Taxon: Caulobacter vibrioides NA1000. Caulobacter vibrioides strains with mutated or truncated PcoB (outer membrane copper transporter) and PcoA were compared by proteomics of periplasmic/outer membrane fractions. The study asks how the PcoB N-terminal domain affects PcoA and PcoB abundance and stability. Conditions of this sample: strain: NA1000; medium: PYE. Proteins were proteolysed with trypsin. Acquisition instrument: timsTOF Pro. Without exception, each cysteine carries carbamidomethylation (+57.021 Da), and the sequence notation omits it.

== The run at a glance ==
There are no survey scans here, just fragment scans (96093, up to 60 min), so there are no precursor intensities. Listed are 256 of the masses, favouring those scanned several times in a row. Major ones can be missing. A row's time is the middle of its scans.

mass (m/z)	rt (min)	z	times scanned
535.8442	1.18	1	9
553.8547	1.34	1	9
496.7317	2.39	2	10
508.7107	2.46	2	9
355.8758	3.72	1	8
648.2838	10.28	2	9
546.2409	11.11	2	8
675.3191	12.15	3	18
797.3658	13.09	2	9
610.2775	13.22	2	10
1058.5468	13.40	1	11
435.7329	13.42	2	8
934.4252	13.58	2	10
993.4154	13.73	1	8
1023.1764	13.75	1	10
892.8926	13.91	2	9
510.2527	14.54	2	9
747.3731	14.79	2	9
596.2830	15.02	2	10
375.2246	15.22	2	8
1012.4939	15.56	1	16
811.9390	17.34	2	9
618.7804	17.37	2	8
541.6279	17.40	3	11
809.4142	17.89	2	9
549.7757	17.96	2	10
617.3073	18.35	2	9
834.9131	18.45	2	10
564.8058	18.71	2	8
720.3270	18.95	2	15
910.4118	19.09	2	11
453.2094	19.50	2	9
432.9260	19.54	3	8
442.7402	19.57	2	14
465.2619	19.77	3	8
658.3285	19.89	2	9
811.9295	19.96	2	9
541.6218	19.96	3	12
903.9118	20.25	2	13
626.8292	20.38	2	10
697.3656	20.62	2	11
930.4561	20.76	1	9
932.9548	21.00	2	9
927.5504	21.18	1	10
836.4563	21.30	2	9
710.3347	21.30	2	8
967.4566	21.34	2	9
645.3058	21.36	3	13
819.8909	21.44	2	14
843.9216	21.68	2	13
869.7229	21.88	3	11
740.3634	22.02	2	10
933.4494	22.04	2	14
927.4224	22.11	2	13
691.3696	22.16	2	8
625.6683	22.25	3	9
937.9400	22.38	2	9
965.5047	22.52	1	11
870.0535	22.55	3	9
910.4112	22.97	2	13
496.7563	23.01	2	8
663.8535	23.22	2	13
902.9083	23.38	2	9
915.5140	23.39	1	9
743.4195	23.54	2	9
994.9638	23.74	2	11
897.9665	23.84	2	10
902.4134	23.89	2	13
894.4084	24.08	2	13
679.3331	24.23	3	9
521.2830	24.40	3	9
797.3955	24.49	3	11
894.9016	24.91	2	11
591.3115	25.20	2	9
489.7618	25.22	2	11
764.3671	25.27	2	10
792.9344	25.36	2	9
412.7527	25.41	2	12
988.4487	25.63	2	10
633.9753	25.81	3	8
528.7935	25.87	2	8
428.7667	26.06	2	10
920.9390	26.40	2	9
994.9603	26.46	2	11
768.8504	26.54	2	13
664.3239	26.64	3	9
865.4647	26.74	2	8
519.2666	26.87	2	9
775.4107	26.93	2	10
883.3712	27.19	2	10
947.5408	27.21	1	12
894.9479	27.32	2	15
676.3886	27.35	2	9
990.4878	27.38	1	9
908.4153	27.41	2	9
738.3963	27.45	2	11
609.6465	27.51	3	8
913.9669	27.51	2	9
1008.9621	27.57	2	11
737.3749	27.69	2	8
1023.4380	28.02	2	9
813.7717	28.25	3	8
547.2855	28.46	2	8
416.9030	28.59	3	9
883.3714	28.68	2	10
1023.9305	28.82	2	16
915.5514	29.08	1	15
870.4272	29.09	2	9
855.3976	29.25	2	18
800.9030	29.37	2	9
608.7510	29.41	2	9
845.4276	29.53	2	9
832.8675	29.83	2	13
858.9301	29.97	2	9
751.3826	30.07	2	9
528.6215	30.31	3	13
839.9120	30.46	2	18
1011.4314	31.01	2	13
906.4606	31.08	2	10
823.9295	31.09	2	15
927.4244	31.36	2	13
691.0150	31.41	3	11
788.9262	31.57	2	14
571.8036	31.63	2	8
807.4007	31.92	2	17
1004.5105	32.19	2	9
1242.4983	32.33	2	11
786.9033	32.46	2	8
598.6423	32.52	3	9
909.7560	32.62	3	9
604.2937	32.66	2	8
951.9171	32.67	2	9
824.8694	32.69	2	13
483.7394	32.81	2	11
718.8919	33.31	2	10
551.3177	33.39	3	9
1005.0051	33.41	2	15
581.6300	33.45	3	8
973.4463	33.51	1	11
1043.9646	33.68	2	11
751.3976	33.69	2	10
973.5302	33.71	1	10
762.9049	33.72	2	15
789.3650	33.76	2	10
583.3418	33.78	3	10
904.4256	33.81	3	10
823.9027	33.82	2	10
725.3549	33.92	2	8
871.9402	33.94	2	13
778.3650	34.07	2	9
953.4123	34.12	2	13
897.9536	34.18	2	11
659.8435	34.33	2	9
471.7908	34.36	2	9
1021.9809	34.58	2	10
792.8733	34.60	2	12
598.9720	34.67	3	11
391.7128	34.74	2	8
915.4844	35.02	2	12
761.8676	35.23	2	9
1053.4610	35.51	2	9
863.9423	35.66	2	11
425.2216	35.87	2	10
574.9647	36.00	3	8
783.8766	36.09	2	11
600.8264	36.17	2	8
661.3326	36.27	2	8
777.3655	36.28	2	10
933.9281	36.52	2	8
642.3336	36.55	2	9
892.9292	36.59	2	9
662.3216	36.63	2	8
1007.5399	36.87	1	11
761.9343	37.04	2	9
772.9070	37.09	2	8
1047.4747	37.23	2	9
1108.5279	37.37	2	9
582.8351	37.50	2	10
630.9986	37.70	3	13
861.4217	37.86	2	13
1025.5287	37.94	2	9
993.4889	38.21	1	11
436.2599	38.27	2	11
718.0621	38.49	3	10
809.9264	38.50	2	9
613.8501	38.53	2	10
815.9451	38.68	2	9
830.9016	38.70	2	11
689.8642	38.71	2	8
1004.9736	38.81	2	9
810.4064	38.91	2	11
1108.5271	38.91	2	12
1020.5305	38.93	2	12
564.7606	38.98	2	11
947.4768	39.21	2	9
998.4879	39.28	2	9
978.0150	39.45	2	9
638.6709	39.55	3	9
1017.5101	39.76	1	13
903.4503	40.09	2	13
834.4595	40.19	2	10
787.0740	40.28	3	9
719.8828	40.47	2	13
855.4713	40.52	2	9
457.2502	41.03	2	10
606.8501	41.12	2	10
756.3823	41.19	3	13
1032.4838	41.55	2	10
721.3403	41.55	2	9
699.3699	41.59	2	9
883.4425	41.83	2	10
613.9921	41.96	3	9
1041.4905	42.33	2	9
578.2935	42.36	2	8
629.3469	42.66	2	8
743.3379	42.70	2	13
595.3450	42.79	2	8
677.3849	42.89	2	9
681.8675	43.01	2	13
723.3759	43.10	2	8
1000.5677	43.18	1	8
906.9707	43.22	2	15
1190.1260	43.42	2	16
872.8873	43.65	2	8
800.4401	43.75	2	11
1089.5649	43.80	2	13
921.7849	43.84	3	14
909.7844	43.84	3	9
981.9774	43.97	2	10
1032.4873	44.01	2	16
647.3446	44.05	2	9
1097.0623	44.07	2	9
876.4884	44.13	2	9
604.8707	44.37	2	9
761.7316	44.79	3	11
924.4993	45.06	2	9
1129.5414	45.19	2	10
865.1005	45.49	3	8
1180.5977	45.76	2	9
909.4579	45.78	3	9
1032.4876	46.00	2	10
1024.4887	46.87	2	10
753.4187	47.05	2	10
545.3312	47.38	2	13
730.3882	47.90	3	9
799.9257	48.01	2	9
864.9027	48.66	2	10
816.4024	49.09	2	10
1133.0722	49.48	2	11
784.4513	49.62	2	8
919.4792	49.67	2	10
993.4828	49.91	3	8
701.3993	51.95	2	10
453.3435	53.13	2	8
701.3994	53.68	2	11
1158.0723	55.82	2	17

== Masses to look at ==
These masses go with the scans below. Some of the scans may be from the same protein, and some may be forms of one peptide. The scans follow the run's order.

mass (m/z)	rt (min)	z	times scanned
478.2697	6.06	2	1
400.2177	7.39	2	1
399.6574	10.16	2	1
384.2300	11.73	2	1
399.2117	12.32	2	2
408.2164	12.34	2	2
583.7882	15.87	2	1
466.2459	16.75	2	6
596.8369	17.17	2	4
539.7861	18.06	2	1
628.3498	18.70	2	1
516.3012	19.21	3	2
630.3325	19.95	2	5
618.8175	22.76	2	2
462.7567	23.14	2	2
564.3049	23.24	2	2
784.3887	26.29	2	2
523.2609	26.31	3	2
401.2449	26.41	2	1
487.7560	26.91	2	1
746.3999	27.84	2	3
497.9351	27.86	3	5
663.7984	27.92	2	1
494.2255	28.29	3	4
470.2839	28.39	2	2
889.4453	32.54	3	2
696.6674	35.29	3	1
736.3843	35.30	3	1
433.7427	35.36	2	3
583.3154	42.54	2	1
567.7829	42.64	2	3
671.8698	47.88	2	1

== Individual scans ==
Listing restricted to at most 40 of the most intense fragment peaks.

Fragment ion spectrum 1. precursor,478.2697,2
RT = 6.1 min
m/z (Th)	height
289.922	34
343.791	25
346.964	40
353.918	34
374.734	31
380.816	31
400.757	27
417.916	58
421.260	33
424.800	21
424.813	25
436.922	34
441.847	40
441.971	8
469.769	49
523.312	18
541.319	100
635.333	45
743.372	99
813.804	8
Putative IDs:
- VLSDTHKR (confidence 0.55)
- anything else (confidence 0.45)
Source protein: Sulfotransferase family protein (CCNA_01156, A0A0H3C5R1), if the peptide is right
Marked peaks: 541.319 [y4], 743.372 [y6], 523.312 [y4-H2O]

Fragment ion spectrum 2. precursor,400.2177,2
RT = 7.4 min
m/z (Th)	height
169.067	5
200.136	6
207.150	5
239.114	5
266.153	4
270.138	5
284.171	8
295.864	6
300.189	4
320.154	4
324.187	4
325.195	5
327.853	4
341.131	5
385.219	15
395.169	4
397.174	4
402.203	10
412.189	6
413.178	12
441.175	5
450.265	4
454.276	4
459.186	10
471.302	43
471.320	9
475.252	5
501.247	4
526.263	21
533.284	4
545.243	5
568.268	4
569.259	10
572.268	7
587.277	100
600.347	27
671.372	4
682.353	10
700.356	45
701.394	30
Putative IDs:
- VLSDTHK (confidence 0.98)
Source protein: Sulfotransferase family protein (CCNA_01156, A0A0H3C5R1)
Marked peaks: 284.171 [y2], 385.219 [y3], 587.277 [y5], 700.356 [y6], 300.189 [b3], 569.259 [y5-H2O], 682.353 [y6-H2O], 239.114 [internal-TH]

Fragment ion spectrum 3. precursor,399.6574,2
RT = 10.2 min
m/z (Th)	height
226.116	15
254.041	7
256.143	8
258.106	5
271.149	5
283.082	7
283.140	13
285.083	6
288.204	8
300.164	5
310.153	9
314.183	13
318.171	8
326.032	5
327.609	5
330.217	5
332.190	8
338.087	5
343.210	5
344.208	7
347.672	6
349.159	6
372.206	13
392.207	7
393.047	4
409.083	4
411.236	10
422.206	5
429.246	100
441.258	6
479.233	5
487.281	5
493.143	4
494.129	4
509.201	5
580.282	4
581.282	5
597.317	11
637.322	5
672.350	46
Putative IDs: no peptide assigned

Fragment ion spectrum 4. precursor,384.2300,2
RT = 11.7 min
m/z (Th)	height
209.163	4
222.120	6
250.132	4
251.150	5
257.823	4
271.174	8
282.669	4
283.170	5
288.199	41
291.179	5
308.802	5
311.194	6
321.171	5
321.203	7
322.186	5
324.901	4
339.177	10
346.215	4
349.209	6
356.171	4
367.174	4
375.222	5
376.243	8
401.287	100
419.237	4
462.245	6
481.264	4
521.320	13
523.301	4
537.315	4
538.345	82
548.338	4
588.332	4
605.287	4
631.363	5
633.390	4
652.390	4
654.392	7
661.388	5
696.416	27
Putative IDs:
- AGTHLIR (confidence 0.95)
Source protein: Sulfotransferase family protein (CCNA_01156, A0A0H3C5R1)
Marked peaks: 288.199 [y2], 401.287 [y3], 538.345 [y4], 696.416 [y6], 367.174 [b4], 271.174 [y2-NH3], 521.320 [y4-NH3], 311.194 [y5-H2O 2+], 462.245 [b5-H2O], 339.177 [a4], 375.222 [precursor-H2O 2+], 251.150 [internal-HL]

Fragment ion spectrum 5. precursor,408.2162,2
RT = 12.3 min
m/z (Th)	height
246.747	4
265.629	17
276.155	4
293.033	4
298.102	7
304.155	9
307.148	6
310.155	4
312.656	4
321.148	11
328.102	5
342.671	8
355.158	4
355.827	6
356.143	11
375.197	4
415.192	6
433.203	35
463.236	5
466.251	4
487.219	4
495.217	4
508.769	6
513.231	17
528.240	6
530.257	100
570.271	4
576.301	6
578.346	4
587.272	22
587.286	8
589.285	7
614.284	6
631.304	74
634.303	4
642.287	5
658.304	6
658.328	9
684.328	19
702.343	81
Putative IDs:
- IATPEER (confidence 0.99)
Source protein: Aspartyl/glutamyl-tRNA(Asn/Gln) amidotransferase subunit C (gatC, B8GZJ6)
Marked peaks: 433.203 [y3], 530.257 [y4], 265.629 [y4 2+], 631.304 [y5], 702.343 [y6], 415.192 [y3-H2O], 513.231 [y4-NH3], 614.284 [y5-NH3], 307.148 [y5-H2O 2+], 684.328 [y6-H2O], 342.671 [y6-H2O 2+], 356.143 [internal-PEE]

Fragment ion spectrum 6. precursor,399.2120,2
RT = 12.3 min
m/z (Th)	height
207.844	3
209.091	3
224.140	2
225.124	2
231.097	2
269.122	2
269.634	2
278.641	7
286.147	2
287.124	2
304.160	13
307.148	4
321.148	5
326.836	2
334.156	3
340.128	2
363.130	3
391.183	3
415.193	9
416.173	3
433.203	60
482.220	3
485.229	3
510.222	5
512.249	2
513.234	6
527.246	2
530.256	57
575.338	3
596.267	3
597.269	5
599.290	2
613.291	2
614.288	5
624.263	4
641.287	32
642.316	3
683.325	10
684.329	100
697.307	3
Against scan 5, the neutral mass is about 18.01 Da lighter. Shared peaks include that scan's y3 and y4. Shifted by that mass: that scan's y5 to 613.291, y6 to 684.329.
Putative IDs:
- IAT[-18.0106]PEER (confidence 0.90)
Source protein: Aspartyl/glutamyl-tRNA(Asn/Gln) amidotransferase subunit C (gatC, B8GZJ6)
Marked peaks: 304.160 [y2], 433.203 [y3], 530.256 [y4], 613.291 [y5], 307.148 [y5 2+], 684.329 [y6], 286.147 [y2-H2O], 415.193 [y3-H2O], 416.173 [y3-NH3], 512.249 [y4-H2O], 513.234 [y4-NH3], 596.267 [y5-NH3], 334.156 [y6-NH3 2+]

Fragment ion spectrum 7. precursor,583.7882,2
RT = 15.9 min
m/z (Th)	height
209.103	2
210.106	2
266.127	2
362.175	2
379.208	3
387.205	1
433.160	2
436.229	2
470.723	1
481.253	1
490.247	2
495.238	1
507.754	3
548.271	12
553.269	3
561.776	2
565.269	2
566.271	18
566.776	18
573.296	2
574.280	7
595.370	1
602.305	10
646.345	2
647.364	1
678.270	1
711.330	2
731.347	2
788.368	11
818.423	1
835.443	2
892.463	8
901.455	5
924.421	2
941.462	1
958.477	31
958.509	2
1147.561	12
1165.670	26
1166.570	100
Putative IDs:
- AHGLGEPCVAR (confidence 0.99)
Source protein: biotin--[biotin carboxyl-carrier protein] ligase (CCNA_02014, A0A0H3C9M0)
Marked peaks: 602.305 [y5], 731.347 [y6], 788.368 [y7], 901.455 [y8], 958.477 [y9], 548.271 [y10 2+], 209.103 [b2], 266.127 [b3], 379.208 [b4], 436.229 [b5], 565.269 [b6], 1166.570 [precursor]

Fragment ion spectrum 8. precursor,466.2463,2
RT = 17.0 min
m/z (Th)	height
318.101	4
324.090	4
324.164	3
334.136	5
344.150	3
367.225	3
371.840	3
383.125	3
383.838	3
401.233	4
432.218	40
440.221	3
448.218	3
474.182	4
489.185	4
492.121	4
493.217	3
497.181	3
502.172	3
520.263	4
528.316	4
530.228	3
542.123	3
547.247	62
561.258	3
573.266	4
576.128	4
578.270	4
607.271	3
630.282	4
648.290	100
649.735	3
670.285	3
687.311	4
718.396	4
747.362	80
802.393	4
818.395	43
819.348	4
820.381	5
Putative IDs:
- LAVTDAEGR (confidence 0.99)
Source protein: Lysophospholipid acyltransferase (CCNA_03647, A0A0H3CCR3)
Marked peaks: 432.218 [y4], 547.247 [y5], 648.290 [y6], 747.362 [y7], 818.395 [y8], 530.228 [y5-NH3], 630.282 [y6-H2O]

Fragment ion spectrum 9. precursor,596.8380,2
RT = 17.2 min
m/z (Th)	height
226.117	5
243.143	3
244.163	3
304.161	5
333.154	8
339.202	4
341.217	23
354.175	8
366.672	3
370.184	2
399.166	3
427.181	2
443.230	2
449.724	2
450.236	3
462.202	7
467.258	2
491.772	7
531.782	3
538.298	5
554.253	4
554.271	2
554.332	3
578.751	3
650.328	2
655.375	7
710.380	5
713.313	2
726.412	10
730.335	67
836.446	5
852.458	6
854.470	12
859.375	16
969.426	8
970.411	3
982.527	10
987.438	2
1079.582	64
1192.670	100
Putative IDs:
- LPQQATAAAPPK (confidence 0.99)
Source protein: LexA repressor (lexA, Q9A724)
Marked peaks: 244.163 [y2], 341.217 [y3], 554.332 [y6], 655.375 [y7], 726.412 [y8], 854.470 [y9], 982.527 [y10], 491.772 [y10 2+], 1079.582 [y11], 339.202 [b3], 467.258 [b4], 538.298 [b5], 710.380 [b7], 852.458 [b9], 531.782 [y11-NH3 2+], 450.236 [b4-NH3], 1192.670 [precursor], 354.175 [internal-PQQ]
Apparently also in the isolation window: GFQEPEAEER [z=2] - 304.161 [y2], 333.154 [b3], 730.335 [y6], 859.375 [y7], 987.438 [y8]

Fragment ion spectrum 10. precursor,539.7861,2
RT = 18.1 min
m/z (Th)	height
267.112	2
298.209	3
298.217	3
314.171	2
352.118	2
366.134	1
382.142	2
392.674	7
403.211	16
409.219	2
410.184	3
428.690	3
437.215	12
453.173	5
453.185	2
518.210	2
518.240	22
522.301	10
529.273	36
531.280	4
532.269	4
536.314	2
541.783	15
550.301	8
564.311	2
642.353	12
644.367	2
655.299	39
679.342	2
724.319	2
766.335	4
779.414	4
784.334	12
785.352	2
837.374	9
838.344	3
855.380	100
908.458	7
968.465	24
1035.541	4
Putative IDs:
- GLEHLPAEGR (confidence 0.90)
Source protein: Lysophospholipid acyltransferase (CCNA_03647, A0A0H3CCR3)
Marked peaks: 529.273 [y5], 642.353 [y6], 779.414 [y7], 908.458 [y8], 437.215 [b4], 550.301 [b5], 409.219 [a4], 522.301 [a5], 531.280 [precursor-NH3 2+]

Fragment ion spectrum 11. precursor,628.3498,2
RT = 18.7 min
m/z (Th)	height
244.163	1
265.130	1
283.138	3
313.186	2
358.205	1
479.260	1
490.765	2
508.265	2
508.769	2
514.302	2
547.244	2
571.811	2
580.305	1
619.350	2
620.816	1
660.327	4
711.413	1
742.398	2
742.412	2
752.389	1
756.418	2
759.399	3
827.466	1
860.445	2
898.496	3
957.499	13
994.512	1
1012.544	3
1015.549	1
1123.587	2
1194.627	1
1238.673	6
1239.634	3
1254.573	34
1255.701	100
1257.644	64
Putative IDs:
- KGGSIALEAANPK (confidence 0.90)
Source protein: LexA repressor (lexA, Q9A724)
Marked peaks: 244.163 [y2], 358.205 [y3], 742.412 [y7], 514.302 [b6], 756.418 [b8], 827.466 [b9], 898.496 [b10], 1012.544 [b11], 994.512 [b11-H2O], 619.350 [precursor-H2O 2+], 1255.701 [precursor]

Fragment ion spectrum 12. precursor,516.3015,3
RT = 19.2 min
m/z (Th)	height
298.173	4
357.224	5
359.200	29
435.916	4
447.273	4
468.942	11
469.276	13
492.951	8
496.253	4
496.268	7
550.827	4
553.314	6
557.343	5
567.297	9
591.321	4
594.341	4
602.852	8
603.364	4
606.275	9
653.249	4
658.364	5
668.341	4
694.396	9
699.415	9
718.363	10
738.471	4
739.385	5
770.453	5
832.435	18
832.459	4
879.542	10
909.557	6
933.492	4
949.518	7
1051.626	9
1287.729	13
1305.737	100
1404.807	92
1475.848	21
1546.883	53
Putative IDs:
- AAVTVRPLATAHPSR (confidence 0.99)
Source protein: LysR-family transcriptional regulator (CCNA_03811, A0A0H3CCL0)
Marked peaks: 359.200 [y3], 496.268 [y4], 567.297 [y5], 668.341 [y6], 739.385 [y7], 949.518 [y9], 553.314 [y10 2+], 602.852 [y11 2+], 1305.737 [y12], 435.916 [y12 3+], 1404.807 [y13], 468.942 [y13 3+], 1475.848 [y14], 879.542 [b9], 1051.626 [b11], 594.341 [y11-NH3 2+], 1287.729 [y12-H2O], 694.396 [y13-NH3 2+], 1546.883 [precursor], 357.224 [internal-TVR], 591.321 [internal-PLATAH], 469.276 [y13 3+ isotope]

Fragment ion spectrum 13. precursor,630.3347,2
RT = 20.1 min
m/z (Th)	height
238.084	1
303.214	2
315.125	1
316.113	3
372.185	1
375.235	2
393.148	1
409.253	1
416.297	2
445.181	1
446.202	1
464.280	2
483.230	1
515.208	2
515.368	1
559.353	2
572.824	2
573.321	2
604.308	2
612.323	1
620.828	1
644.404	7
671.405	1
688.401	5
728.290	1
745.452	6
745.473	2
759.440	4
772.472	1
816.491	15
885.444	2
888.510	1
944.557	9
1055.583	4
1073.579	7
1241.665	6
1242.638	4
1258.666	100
Putative IDs:
- DAEQATEVLKR (confidence 0.99)
Source protein: Lysophospholipid acyltransferase (CCNA_03647, A0A0H3CCR3)
Marked peaks: 303.214 [y2], 416.297 [y3], 515.368 [y4], 644.404 [y5], 745.452 [y6], 816.491 [y7], 944.557 [y8], 1073.579 [y9], 572.824 [y10 2+], 316.113 [b3], 515.208 [b5], 1055.583 [y9-H2O], 573.321 [y10 2+ isotope]
Apparently also in the isolation window: GKDAQAEAILSR [z=2] - 372.185 [b4], 375.235 [y3], 559.353 [y5], 688.401 [y6]

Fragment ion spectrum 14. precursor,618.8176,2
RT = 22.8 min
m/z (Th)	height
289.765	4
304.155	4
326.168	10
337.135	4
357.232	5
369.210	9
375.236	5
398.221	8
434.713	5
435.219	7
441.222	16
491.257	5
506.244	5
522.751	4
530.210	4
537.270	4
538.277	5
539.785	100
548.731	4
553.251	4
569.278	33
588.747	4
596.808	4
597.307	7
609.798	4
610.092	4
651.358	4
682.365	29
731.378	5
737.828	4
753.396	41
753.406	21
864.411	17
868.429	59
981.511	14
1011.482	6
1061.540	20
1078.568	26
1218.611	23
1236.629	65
Putative IDs:
- GTPIDAIQHER (confidence 0.99)
Source protein: LexA repressor (lexA, Q9A724)
Marked peaks: 304.155 [y2], 441.222 [y3], 569.278 [y4], 682.365 [y5], 753.396 [y6], 868.429 [y7], 434.713 [y7 2+], 981.511 [y8], 491.257 [y8 2+], 1078.568 [y9], 539.785 [y9 2+], 369.210 [b4], 1061.540 [y9-NH3], 537.270 [b6-H2O], 522.751 [b10-H2O 2+], 1236.629 [precursor], 326.168 [internal-PID]

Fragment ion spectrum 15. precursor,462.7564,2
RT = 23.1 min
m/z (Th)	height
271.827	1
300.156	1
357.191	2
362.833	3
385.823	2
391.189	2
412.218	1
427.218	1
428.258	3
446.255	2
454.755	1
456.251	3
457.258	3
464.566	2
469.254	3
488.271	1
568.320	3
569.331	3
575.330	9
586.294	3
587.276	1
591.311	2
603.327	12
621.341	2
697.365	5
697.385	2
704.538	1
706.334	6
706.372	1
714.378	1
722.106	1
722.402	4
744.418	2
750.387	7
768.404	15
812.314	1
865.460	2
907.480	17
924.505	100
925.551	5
Putative IDs:
- RAEVFFR (confidence 0.99)
Source protein: Sulfotransferase family protein (CCNA_01156, A0A0H3C5R1)
Marked peaks: 469.254 [y3], 568.320 [y4], 697.365 [y5], 768.404 [y6], 357.191 [b3], 456.251 [b4], 603.327 [b5], 750.387 [b6], 586.294 [b5-NH3], 428.258 [a4], 575.330 [a5], 924.505 [precursor], 300.156 [internal-AEV]

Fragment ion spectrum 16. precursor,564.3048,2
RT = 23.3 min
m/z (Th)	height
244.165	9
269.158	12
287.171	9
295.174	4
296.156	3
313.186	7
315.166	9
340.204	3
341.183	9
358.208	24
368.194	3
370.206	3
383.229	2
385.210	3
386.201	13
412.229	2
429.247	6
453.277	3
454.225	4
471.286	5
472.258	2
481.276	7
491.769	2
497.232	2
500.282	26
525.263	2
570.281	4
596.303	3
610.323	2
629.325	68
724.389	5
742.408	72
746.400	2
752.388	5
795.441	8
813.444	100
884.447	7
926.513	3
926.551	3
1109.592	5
Compared with scan 11, the neutral mass is about 128.09 Da lighter. Recurring here: that scan's y2, y3 and y7. Moved by the same mass: that scan's b6 to 386.201 (b5 here), b11 to 884.447 (b10 here).
Putative IDs:
- GGSIALEAANPK (confidence 0.99)
Source protein: LexA repressor (lexA, Q9A724)
Marked peaks: 244.165 [y2], 358.208 [y3], 429.247 [y4], 500.282 [y5], 629.325 [y6], 742.408 [y7], 813.444 [y8], 315.166 [b4], 386.201 [b5], 884.447 [b10], 341.183 [y3-NH3], 795.441 [y8-H2O], 368.194 [b5-H2O], 481.276 [b6-H2O], 610.323 [b7-H2O], 752.388 [b9-H2O], 287.171 [a4], 385.210 [internal-ALEA]

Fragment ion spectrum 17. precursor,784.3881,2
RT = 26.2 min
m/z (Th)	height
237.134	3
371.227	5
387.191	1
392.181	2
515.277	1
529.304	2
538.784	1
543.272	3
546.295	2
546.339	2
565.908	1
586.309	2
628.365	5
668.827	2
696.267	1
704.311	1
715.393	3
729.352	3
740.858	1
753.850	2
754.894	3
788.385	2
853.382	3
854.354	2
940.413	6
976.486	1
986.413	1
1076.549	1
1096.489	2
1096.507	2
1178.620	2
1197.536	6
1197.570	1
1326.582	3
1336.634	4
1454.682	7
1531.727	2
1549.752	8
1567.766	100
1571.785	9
Putative IDs:
- IKETGVSPSFDEMK (confidence 0.99)
Source protein: LexA repressor (lexA, Q9A724)
Marked peaks: 853.382 [y7], 940.413 [y8], 1096.507 [y10], 1197.536 [y11], 1326.582 [y12], 1454.682 [y13], 371.227 [b3], 529.304 [b5], 628.365 [b6], 715.393 [b7], 1567.766 [precursor]

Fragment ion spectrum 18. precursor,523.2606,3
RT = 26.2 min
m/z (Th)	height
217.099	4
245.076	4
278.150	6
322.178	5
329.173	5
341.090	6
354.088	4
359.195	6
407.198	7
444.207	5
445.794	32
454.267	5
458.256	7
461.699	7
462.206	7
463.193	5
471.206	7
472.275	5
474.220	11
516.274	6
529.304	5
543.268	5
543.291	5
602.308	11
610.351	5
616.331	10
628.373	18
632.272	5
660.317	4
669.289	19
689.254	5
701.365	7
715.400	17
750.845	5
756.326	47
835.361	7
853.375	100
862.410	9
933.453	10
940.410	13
The same neutral mass as scan 17, in a different charge state and at about the same time. Recurring here: scan 17's b5, b6, b7, y7 and y8.
Putative IDs:
- IKETGVSPSFDEMK (confidence 0.99)
Source protein: LexA repressor (lexA, Q9A724)
Marked peaks: 278.150 [y2], 407.198 [y3], 669.289 [y5], 756.326 [y6], 853.375 [y7], 940.410 [y8], 472.275 [b4], 529.304 [b5], 628.373 [b6], 715.400 [b7], 835.361 [y7-H2O], 461.699 [y8-H2O 2+], 454.267 [b4-H2O], 610.351 [b6-H2O], 245.076 [internal-DE], 359.195 [internal-KET]

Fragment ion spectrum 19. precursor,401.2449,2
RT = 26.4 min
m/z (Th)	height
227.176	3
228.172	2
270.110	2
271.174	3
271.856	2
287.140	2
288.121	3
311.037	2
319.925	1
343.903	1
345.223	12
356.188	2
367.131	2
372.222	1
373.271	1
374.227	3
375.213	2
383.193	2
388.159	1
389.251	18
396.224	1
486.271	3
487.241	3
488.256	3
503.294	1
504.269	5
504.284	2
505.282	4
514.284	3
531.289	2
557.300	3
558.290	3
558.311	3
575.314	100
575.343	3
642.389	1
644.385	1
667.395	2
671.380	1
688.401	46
Putative IDs:
- LLADTLR (confidence 0.99)
Source protein: LysR-family transcriptional regulator (CCNA_03811, A0A0H3CCL0)
Marked peaks: 389.251 [y3], 504.284 [y4], 575.314 [y5], 688.401 [y6], 227.176 [b2], 514.284 [b5], 271.174 [y2-NH3], 372.222 [y3-NH3], 486.271 [y4-H2O], 557.300 [y5-H2O], 558.290 [y5-NH3], 671.380 [y6-NH3], 270.110 [internal-ADT-H2O], 288.121 [internal-ADT]

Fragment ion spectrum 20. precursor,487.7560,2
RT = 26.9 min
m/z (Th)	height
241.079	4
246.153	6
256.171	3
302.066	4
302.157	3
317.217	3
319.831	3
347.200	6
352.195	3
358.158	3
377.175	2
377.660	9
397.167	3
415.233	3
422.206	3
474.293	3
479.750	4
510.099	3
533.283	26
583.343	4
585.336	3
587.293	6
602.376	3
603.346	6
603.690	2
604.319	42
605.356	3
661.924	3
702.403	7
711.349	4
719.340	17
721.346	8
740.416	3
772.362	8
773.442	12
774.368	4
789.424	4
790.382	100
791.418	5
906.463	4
Putative IDs:
- AIADAWTAR (confidence 0.99)
Source protein: biotin--[biotin carboxyl-carrier protein] ligase (CCNA_02014, A0A0H3C9M0)
Marked peaks: 246.153 [y2], 347.200 [y3], 533.283 [y4], 604.319 [y5], 719.340 [y6], 790.382 [y7], 587.293 [y5-NH3], 772.362 [y7-H2O], 711.349 [b7-H2O]

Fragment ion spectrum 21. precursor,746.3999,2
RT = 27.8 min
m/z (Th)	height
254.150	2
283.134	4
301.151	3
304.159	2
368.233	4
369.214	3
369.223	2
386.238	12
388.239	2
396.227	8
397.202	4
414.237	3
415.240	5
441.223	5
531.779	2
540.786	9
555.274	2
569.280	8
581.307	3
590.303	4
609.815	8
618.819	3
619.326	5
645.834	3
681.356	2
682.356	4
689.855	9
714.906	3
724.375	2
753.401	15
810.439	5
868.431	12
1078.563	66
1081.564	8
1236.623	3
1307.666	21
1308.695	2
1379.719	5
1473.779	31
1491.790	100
Against scan 14, the neutral mass is about 255.16 Da heavier. The peaks in common include scan 14's y2, y3, y4, y5, y6, y7 and y9.
Putative IDs:
- IAAGTPIDAIQHER (confidence 0.99)
Source protein: LexA repressor (lexA, Q9A724)
Marked peaks: 304.159 [y2], 441.223 [y3], 569.280 [y4], 682.356 [y5], 753.401 [y6], 868.431 [y7], 1078.563 [y9], 590.303 [y10 2+], 1236.623 [y11], 618.819 [y11 2+], 1307.666 [y12], 689.855 [y13 2+], 414.237 [b5], 810.439 [b9], 581.307 [y10-H2O 2+], 609.815 [y11-H2O 2+], 645.834 [y12-NH3 2+], 681.356 [y13-NH3 2+], 396.227 [b5-H2O], 386.238 [a5], 1491.790 [precursor], 301.151 [internal-AAGT], 369.214 [internal-GTPI], 619.326 [y11 2+ isotope]

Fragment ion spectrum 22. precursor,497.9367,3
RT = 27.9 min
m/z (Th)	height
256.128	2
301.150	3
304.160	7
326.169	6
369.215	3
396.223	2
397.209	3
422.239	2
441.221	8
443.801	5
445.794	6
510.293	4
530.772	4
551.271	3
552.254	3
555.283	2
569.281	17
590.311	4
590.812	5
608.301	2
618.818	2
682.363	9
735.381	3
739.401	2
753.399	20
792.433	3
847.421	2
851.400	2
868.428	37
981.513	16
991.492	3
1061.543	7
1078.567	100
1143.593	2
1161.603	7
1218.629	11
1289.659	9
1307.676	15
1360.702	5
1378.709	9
Same neutral mass as scan 21, in a different charge state and at about the same time. Recurring here: scan 21's y4, y5, y6, y7, y9, y10 2+, y11 2+ and y12.
Putative IDs:
- IAAGTPIDAIQHER (confidence 0.99)
Source protein: LexA repressor (lexA, Q9A724)
Marked peaks: 304.160 [y2], 441.221 [y3], 569.281 [y4], 682.363 [y5], 753.399 [y6], 868.428 [y7], 981.513 [y8], 1078.567 [y9], 590.311 [y10 2+], 618.818 [y11 2+], 1307.676 [y12], 1378.709 [y13], 739.401 [b8], 551.271 [y4-H2O], 552.254 [y4-NH3], 735.381 [y6-H2O], 851.400 [y7-NH3], 1061.543 [y9-NH3], 1161.603 [y10-H2O], 1218.629 [y11-H2O], 1289.659 [y12-H2O], 1360.702 [y13-H2O], 396.223 [b5-H2O], 792.433 [b9-H2O], 256.128 [internal-GTP], 301.150 [internal-AAGT], 326.169 [internal-PID], 369.215 [internal-GTPI], 397.209 [internal-PIDA], 510.293 [internal-PIDAI], 590.812 [y10 2+ isotope]

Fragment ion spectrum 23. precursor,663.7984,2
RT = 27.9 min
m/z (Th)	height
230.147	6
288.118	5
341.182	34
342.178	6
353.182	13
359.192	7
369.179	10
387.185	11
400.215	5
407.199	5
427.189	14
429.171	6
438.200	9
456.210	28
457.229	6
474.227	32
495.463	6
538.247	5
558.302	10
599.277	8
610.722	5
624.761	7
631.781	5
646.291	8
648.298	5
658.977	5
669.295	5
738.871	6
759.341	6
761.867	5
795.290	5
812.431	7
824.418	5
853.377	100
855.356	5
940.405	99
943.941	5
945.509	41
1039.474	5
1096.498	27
Compared with scan 18, the neutral mass is about 241.18 Da lighter. The peaks in common include that scan's y3, y5, y7 and y8. Moved by the same mass: that scan's b6 to 387.185 (b4 here), b7 to 474.227 (b5 here).
Putative IDs:
- ETGVSPSFDEMK (confidence 0.99)
Source protein: LexA repressor (lexA, Q9A724)
Marked peaks: 407.199 [y3], 669.295 [y5], 853.377 [y7], 427.189 [y7 2+], 940.405 [y8], 1039.474 [y9], 1096.498 [y10], 599.277 [y11 2+], 288.118 [b3], 387.185 [b4], 474.227 [b5], 369.179 [b4-H2O], 456.210 [b5-H2O], 359.192 [a4], 341.182 [internal-GVSP]

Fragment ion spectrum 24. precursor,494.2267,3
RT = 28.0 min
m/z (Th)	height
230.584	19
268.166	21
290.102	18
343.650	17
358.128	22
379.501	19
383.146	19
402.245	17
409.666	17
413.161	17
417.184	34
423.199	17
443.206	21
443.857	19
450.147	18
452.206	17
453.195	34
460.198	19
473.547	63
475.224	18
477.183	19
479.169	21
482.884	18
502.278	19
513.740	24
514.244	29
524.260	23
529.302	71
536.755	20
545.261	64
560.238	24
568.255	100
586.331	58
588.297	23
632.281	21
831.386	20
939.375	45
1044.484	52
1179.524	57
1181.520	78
Putative IDs: unknown

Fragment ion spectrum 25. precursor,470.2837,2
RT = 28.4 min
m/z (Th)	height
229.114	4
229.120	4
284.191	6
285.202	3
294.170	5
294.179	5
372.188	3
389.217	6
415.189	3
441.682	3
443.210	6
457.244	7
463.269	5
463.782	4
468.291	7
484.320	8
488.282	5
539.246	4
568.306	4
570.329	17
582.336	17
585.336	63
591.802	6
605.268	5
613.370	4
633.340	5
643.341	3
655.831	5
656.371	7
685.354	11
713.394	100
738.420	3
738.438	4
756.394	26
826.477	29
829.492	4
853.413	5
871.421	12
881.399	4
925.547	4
Putative IDs:
- ILGAPVVDR (confidence 0.99)
Source protein: LysR-family transcriptional regulator (CCNA_03811, A0A0H3CCL0)
Marked peaks: 389.217 [y3], 488.282 [y4], 585.336 [y5], 656.371 [y6], 713.394 [y7], 826.477 [y8], 372.188 [y3-NH3], 568.306 [y5-NH3]

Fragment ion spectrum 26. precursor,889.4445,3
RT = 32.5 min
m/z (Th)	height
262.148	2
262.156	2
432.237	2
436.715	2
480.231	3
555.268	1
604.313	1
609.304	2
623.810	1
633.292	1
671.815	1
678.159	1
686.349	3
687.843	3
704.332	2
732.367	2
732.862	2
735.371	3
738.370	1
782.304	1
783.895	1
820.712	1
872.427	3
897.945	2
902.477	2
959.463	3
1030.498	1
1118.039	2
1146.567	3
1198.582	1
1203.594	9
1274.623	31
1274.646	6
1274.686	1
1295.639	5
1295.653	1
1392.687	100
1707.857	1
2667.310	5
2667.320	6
Putative IDs:
- GAFRPQVFEGGGAPPPAASPAAAANDSR (confidence 0.90)
Source protein: LexA repressor (lexA, Q9A724)
Marked peaks: 262.148 [y2], 633.292 [y6], 704.332 [y7], 872.427 [y9], 436.715 [y9 2+], 959.463 [y10], 480.231 [y10 2+], 1030.498 [y11], 1198.582 [y13], 1295.639 [y14], 1392.687 [y15], 732.367 [y16 2+], 1118.039 [y24 2+], 432.237 [b4], 1146.567 [b11], 1203.594 [b12], 1274.623 [b13], 686.349 [b14 2+], 1707.857 [b18], 897.945 [b19 2+], 687.843 [y15-H2O 2+]

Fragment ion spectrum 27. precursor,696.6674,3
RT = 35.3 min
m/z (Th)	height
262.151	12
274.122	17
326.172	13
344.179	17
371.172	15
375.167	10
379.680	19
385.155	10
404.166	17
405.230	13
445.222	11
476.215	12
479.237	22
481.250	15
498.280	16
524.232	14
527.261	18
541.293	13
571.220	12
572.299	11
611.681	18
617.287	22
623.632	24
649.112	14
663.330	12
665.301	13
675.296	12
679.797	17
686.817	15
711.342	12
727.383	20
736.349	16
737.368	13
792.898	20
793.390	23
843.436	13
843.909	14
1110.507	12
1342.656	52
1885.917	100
Putative IDs:
- AMAETIETMGGQAALDHVSR (confidence 0.90)
Source protein: Lysophospholipid acyltransferase (CCNA_03647, A0A0H3CCR3)
Marked peaks: 262.151 [y2], 498.280 [y4], 1342.656 [y13], 736.349 [y14 2+], 792.898 [y15 2+], 1885.917 [y18], 274.122 [b3], 617.287 [b6], 481.250 [y4-NH3], 663.330 [y13-NH3 2+], 385.155 [b4-H2O]

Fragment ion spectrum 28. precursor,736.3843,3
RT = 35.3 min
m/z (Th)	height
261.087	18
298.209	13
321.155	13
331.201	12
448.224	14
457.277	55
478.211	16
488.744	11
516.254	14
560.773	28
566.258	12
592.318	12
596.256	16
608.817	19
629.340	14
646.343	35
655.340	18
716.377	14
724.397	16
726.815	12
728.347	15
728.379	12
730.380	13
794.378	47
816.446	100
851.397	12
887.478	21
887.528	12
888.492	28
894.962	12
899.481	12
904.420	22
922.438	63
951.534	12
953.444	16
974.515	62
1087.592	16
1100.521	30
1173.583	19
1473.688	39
Putative IDs:
- AAENAHVTQPTLSAGIQELEK (confidence 0.90)
Source protein: LysR-family transcriptional regulator (CCNA_03811, A0A0H3CCL0)
Marked peaks: 646.343 [y5], 816.446 [y7], 887.478 [y8], 974.515 [y9], 1087.592 [y10], 794.378 [b8], 922.438 [b9], 560.773 [b11 2+], 904.420 [b9-H2O], 730.380 [precursor-H2O 3+]

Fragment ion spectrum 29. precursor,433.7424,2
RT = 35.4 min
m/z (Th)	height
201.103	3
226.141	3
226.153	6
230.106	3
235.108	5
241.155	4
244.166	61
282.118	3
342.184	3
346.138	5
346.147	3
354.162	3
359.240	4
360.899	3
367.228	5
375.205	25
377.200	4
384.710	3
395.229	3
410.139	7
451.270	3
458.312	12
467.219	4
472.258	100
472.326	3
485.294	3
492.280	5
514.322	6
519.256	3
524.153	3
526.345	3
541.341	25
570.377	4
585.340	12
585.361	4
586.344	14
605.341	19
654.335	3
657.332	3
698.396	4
Putative IDs: no reliable match

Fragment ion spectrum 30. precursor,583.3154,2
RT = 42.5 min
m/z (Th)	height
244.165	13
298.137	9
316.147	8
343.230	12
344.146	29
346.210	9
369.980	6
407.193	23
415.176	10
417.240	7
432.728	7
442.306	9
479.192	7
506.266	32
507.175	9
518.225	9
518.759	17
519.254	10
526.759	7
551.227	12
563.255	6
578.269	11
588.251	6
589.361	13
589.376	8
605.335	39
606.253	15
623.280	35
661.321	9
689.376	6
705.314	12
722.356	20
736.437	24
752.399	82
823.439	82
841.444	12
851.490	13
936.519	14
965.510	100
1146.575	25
Putative IDs:
- SIN[+0.9840]NFFVVPK (confidence 0.90)
- SINN[+0.9840]FFVVPK (confidence 0.10)
Source protein: Aspartyl/glutamyl-tRNA(Asn/Gln) amidotransferase subunit C (gatC, B8GZJ6)
Marked peaks (first sequence): 244.165 [y2], 343.230 [y3], 442.306 [y4], 589.376 [y5], 736.437 [y6], 965.510 [y8], 316.147 [b3], 298.137 [b3-H2O], 346.210 [internal-FVV]

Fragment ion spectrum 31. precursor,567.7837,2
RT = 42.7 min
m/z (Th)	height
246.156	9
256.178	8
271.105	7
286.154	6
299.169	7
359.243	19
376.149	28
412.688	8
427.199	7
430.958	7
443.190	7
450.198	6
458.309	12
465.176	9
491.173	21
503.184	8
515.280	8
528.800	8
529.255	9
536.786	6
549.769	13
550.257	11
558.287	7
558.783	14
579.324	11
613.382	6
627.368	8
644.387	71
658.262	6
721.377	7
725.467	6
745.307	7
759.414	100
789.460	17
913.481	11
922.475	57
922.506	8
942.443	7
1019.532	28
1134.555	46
Putative IDs:
- DPYDWVLAR (confidence 0.99)
Source protein: Sulfotransferase family protein (CCNA_01156, A0A0H3C5R1)
Marked peaks: 246.156 [y2], 359.243 [y3], 458.309 [y4], 644.387 [y5], 759.414 [y6], 922.475 [y7], 1019.532 [y8], 376.149 [b3], 491.173 [b4], 627.368 [y5-NH3], 942.443 [b8-H2O], 558.783 [precursor-H2O 2+], 1134.555 [precursor], 286.154 [internal-WV], 465.176 [internal-YDW]

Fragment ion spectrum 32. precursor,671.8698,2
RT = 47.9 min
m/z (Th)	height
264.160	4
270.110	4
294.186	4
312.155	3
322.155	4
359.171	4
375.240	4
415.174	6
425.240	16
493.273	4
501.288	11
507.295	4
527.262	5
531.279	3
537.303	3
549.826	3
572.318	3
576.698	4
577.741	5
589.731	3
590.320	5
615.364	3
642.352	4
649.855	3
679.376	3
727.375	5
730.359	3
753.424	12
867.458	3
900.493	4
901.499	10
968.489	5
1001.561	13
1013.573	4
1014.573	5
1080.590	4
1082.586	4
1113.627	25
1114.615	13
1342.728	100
Putative IDs:
- DITLFHELLNK (confidence 0.99)
Source protein: Lysophospholipid acyltransferase (CCNA_03647, A0A0H3CCR3)
Marked peaks: 753.424 [y6], 900.493 [y7], 1013.573 [y8], 507.295 [y8 2+], 1114.615 [y9], 590.320 [b5], 727.375 [b6], 1082.586 [b9], 312.155 [b3-H2O], 425.240 [b4-H2O], 1342.728 [precursor], 493.273 [internal-HELL], 527.262 [internal-LFHE], 1014.573 [y8 isotope]

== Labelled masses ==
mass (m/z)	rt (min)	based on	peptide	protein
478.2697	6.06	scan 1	VLSDTHKR (uncertain)	Sulfotransferase family protein (A0A0H3C5R1), if the peptide is right
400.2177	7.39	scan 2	VLSDTHK	Sulfotransferase family protein (A0A0H3C5R1)
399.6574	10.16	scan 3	unlabelled	-
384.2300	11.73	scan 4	AGTHLIR	Sulfotransferase family protein (A0A0H3C5R1)
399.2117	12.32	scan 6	IAT[-18.0106]PEER	gatC
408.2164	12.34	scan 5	IATPEER	gatC
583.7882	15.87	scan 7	AHGLGEPCVAR	biotin--[biotin carboxyl-carrier protein] ligase (A0A0H3C9M0)
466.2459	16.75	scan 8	LAVTDAEGR	Lysophospholipid acyltransferase (A0A0H3CCR3)
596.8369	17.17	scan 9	LPQQATAAAPPK	lexA
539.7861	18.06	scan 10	GLEHLPAEGR	Lysophospholipid acyltransferase (A0A0H3CCR3)
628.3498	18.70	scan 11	KGGSIALEAANPK	lexA
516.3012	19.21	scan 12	AAVTVRPLATAHPSR	LysR-family transcriptional regulator (A0A0H3CCL0)
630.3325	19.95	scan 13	DAEQATEVLKR	Lysophospholipid acyltransferase (A0A0H3CCR3)
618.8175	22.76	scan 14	GTPIDAIQHER	lexA
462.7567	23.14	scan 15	RAEVFFR	Sulfotransferase family protein (A0A0H3C5R1)
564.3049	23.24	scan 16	GGSIALEAANPK	lexA
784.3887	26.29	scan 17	IKETGVSPSFDEMK	lexA
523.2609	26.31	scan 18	IKETGVSPSFDEMK	lexA
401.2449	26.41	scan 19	LLADTLR	LysR-family transcriptional regulator (A0A0H3CCL0)
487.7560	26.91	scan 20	AIADAWTAR	biotin--[biotin carboxyl-carrier protein] ligase (A0A0H3C9M0)
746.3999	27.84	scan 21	IAAGTPIDAIQHER	lexA
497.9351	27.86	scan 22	IAAGTPIDAIQHER	lexA
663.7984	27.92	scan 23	ETGVSPSFDEMK	lexA
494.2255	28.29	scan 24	unlabelled	-
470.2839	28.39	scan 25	ILGAPVVDR	LysR-family transcriptional regulator (A0A0H3CCL0)
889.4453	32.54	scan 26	GAFRPQVFEGGGAPPPAASPAAAANDSR	lexA
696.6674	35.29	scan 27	AMAETIETMGGQAALDHVSR	Lysophospholipid acyltransferase (A0A0H3CCR3)
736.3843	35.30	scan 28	AAENAHVTQPTLSAGIQELEK	LysR-family transcriptional regulator (A0A0H3CCL0)
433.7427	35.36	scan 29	unlabelled	-
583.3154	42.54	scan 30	SIN[+0.9840]NFFVVPK (site uncertain)	gatC
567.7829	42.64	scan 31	DPYDWVLAR	Sulfotransferase family protein (A0A0H3C5R1)
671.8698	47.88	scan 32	DITLFHELLNK	Lysophospholipid acyltransferase (A0A0H3CCR3)

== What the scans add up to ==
- Scans 2, 4, 15 and 31: 4 peptides of Sulfotransferase family protein (CCNA_01156, A0A0H3C5R1). These scans cover residues 36-42, 105-113, 189-195 and 238-244 of its 261 residues. Scan 1 may belong here too.
- Scans 5, 6 and 30: 2 peptides of Aspartyl/glutamyl-tRNA(Asn/Gln) amidotransferase subunit C (gatC, B8GZJ6). These scans cover residues 17-23 and 83-92 of its 95 residues.
- Scans 7 and 20: 2 peptides of biotin--[biotin carboxyl-carrier protein] ligase (CCNA_02014, A0A0H3C9M0). These scans cover residues 190-209 of its 250 residues.
- Scans 8, 10, 13, 27 and 32: 5 peptides of Lysophospholipid acyltransferase (CCNA_03647, A0A0H3CCR3). These scans cover residues 56-75, 85-94, 181-189, 235-245 and 266-276 of its 291 residues.
- Scans 9, 11, 14, 16, 17, 18, 21, 22, 23 and 26: 8 peptides of LexA repressor (lexA, Q9A724). These scans cover residues 17-30, 69-80, 83-110, 118-131 and 197-209 of its 234 residues.
- Scans 12, 19, 25 and 28: 4 peptides of LysR-family transcriptional regulator (CCNA_03811, A0A0H3CCL0). These scans cover residues 24-53, 259-273 and 291-297 of its 300 residues.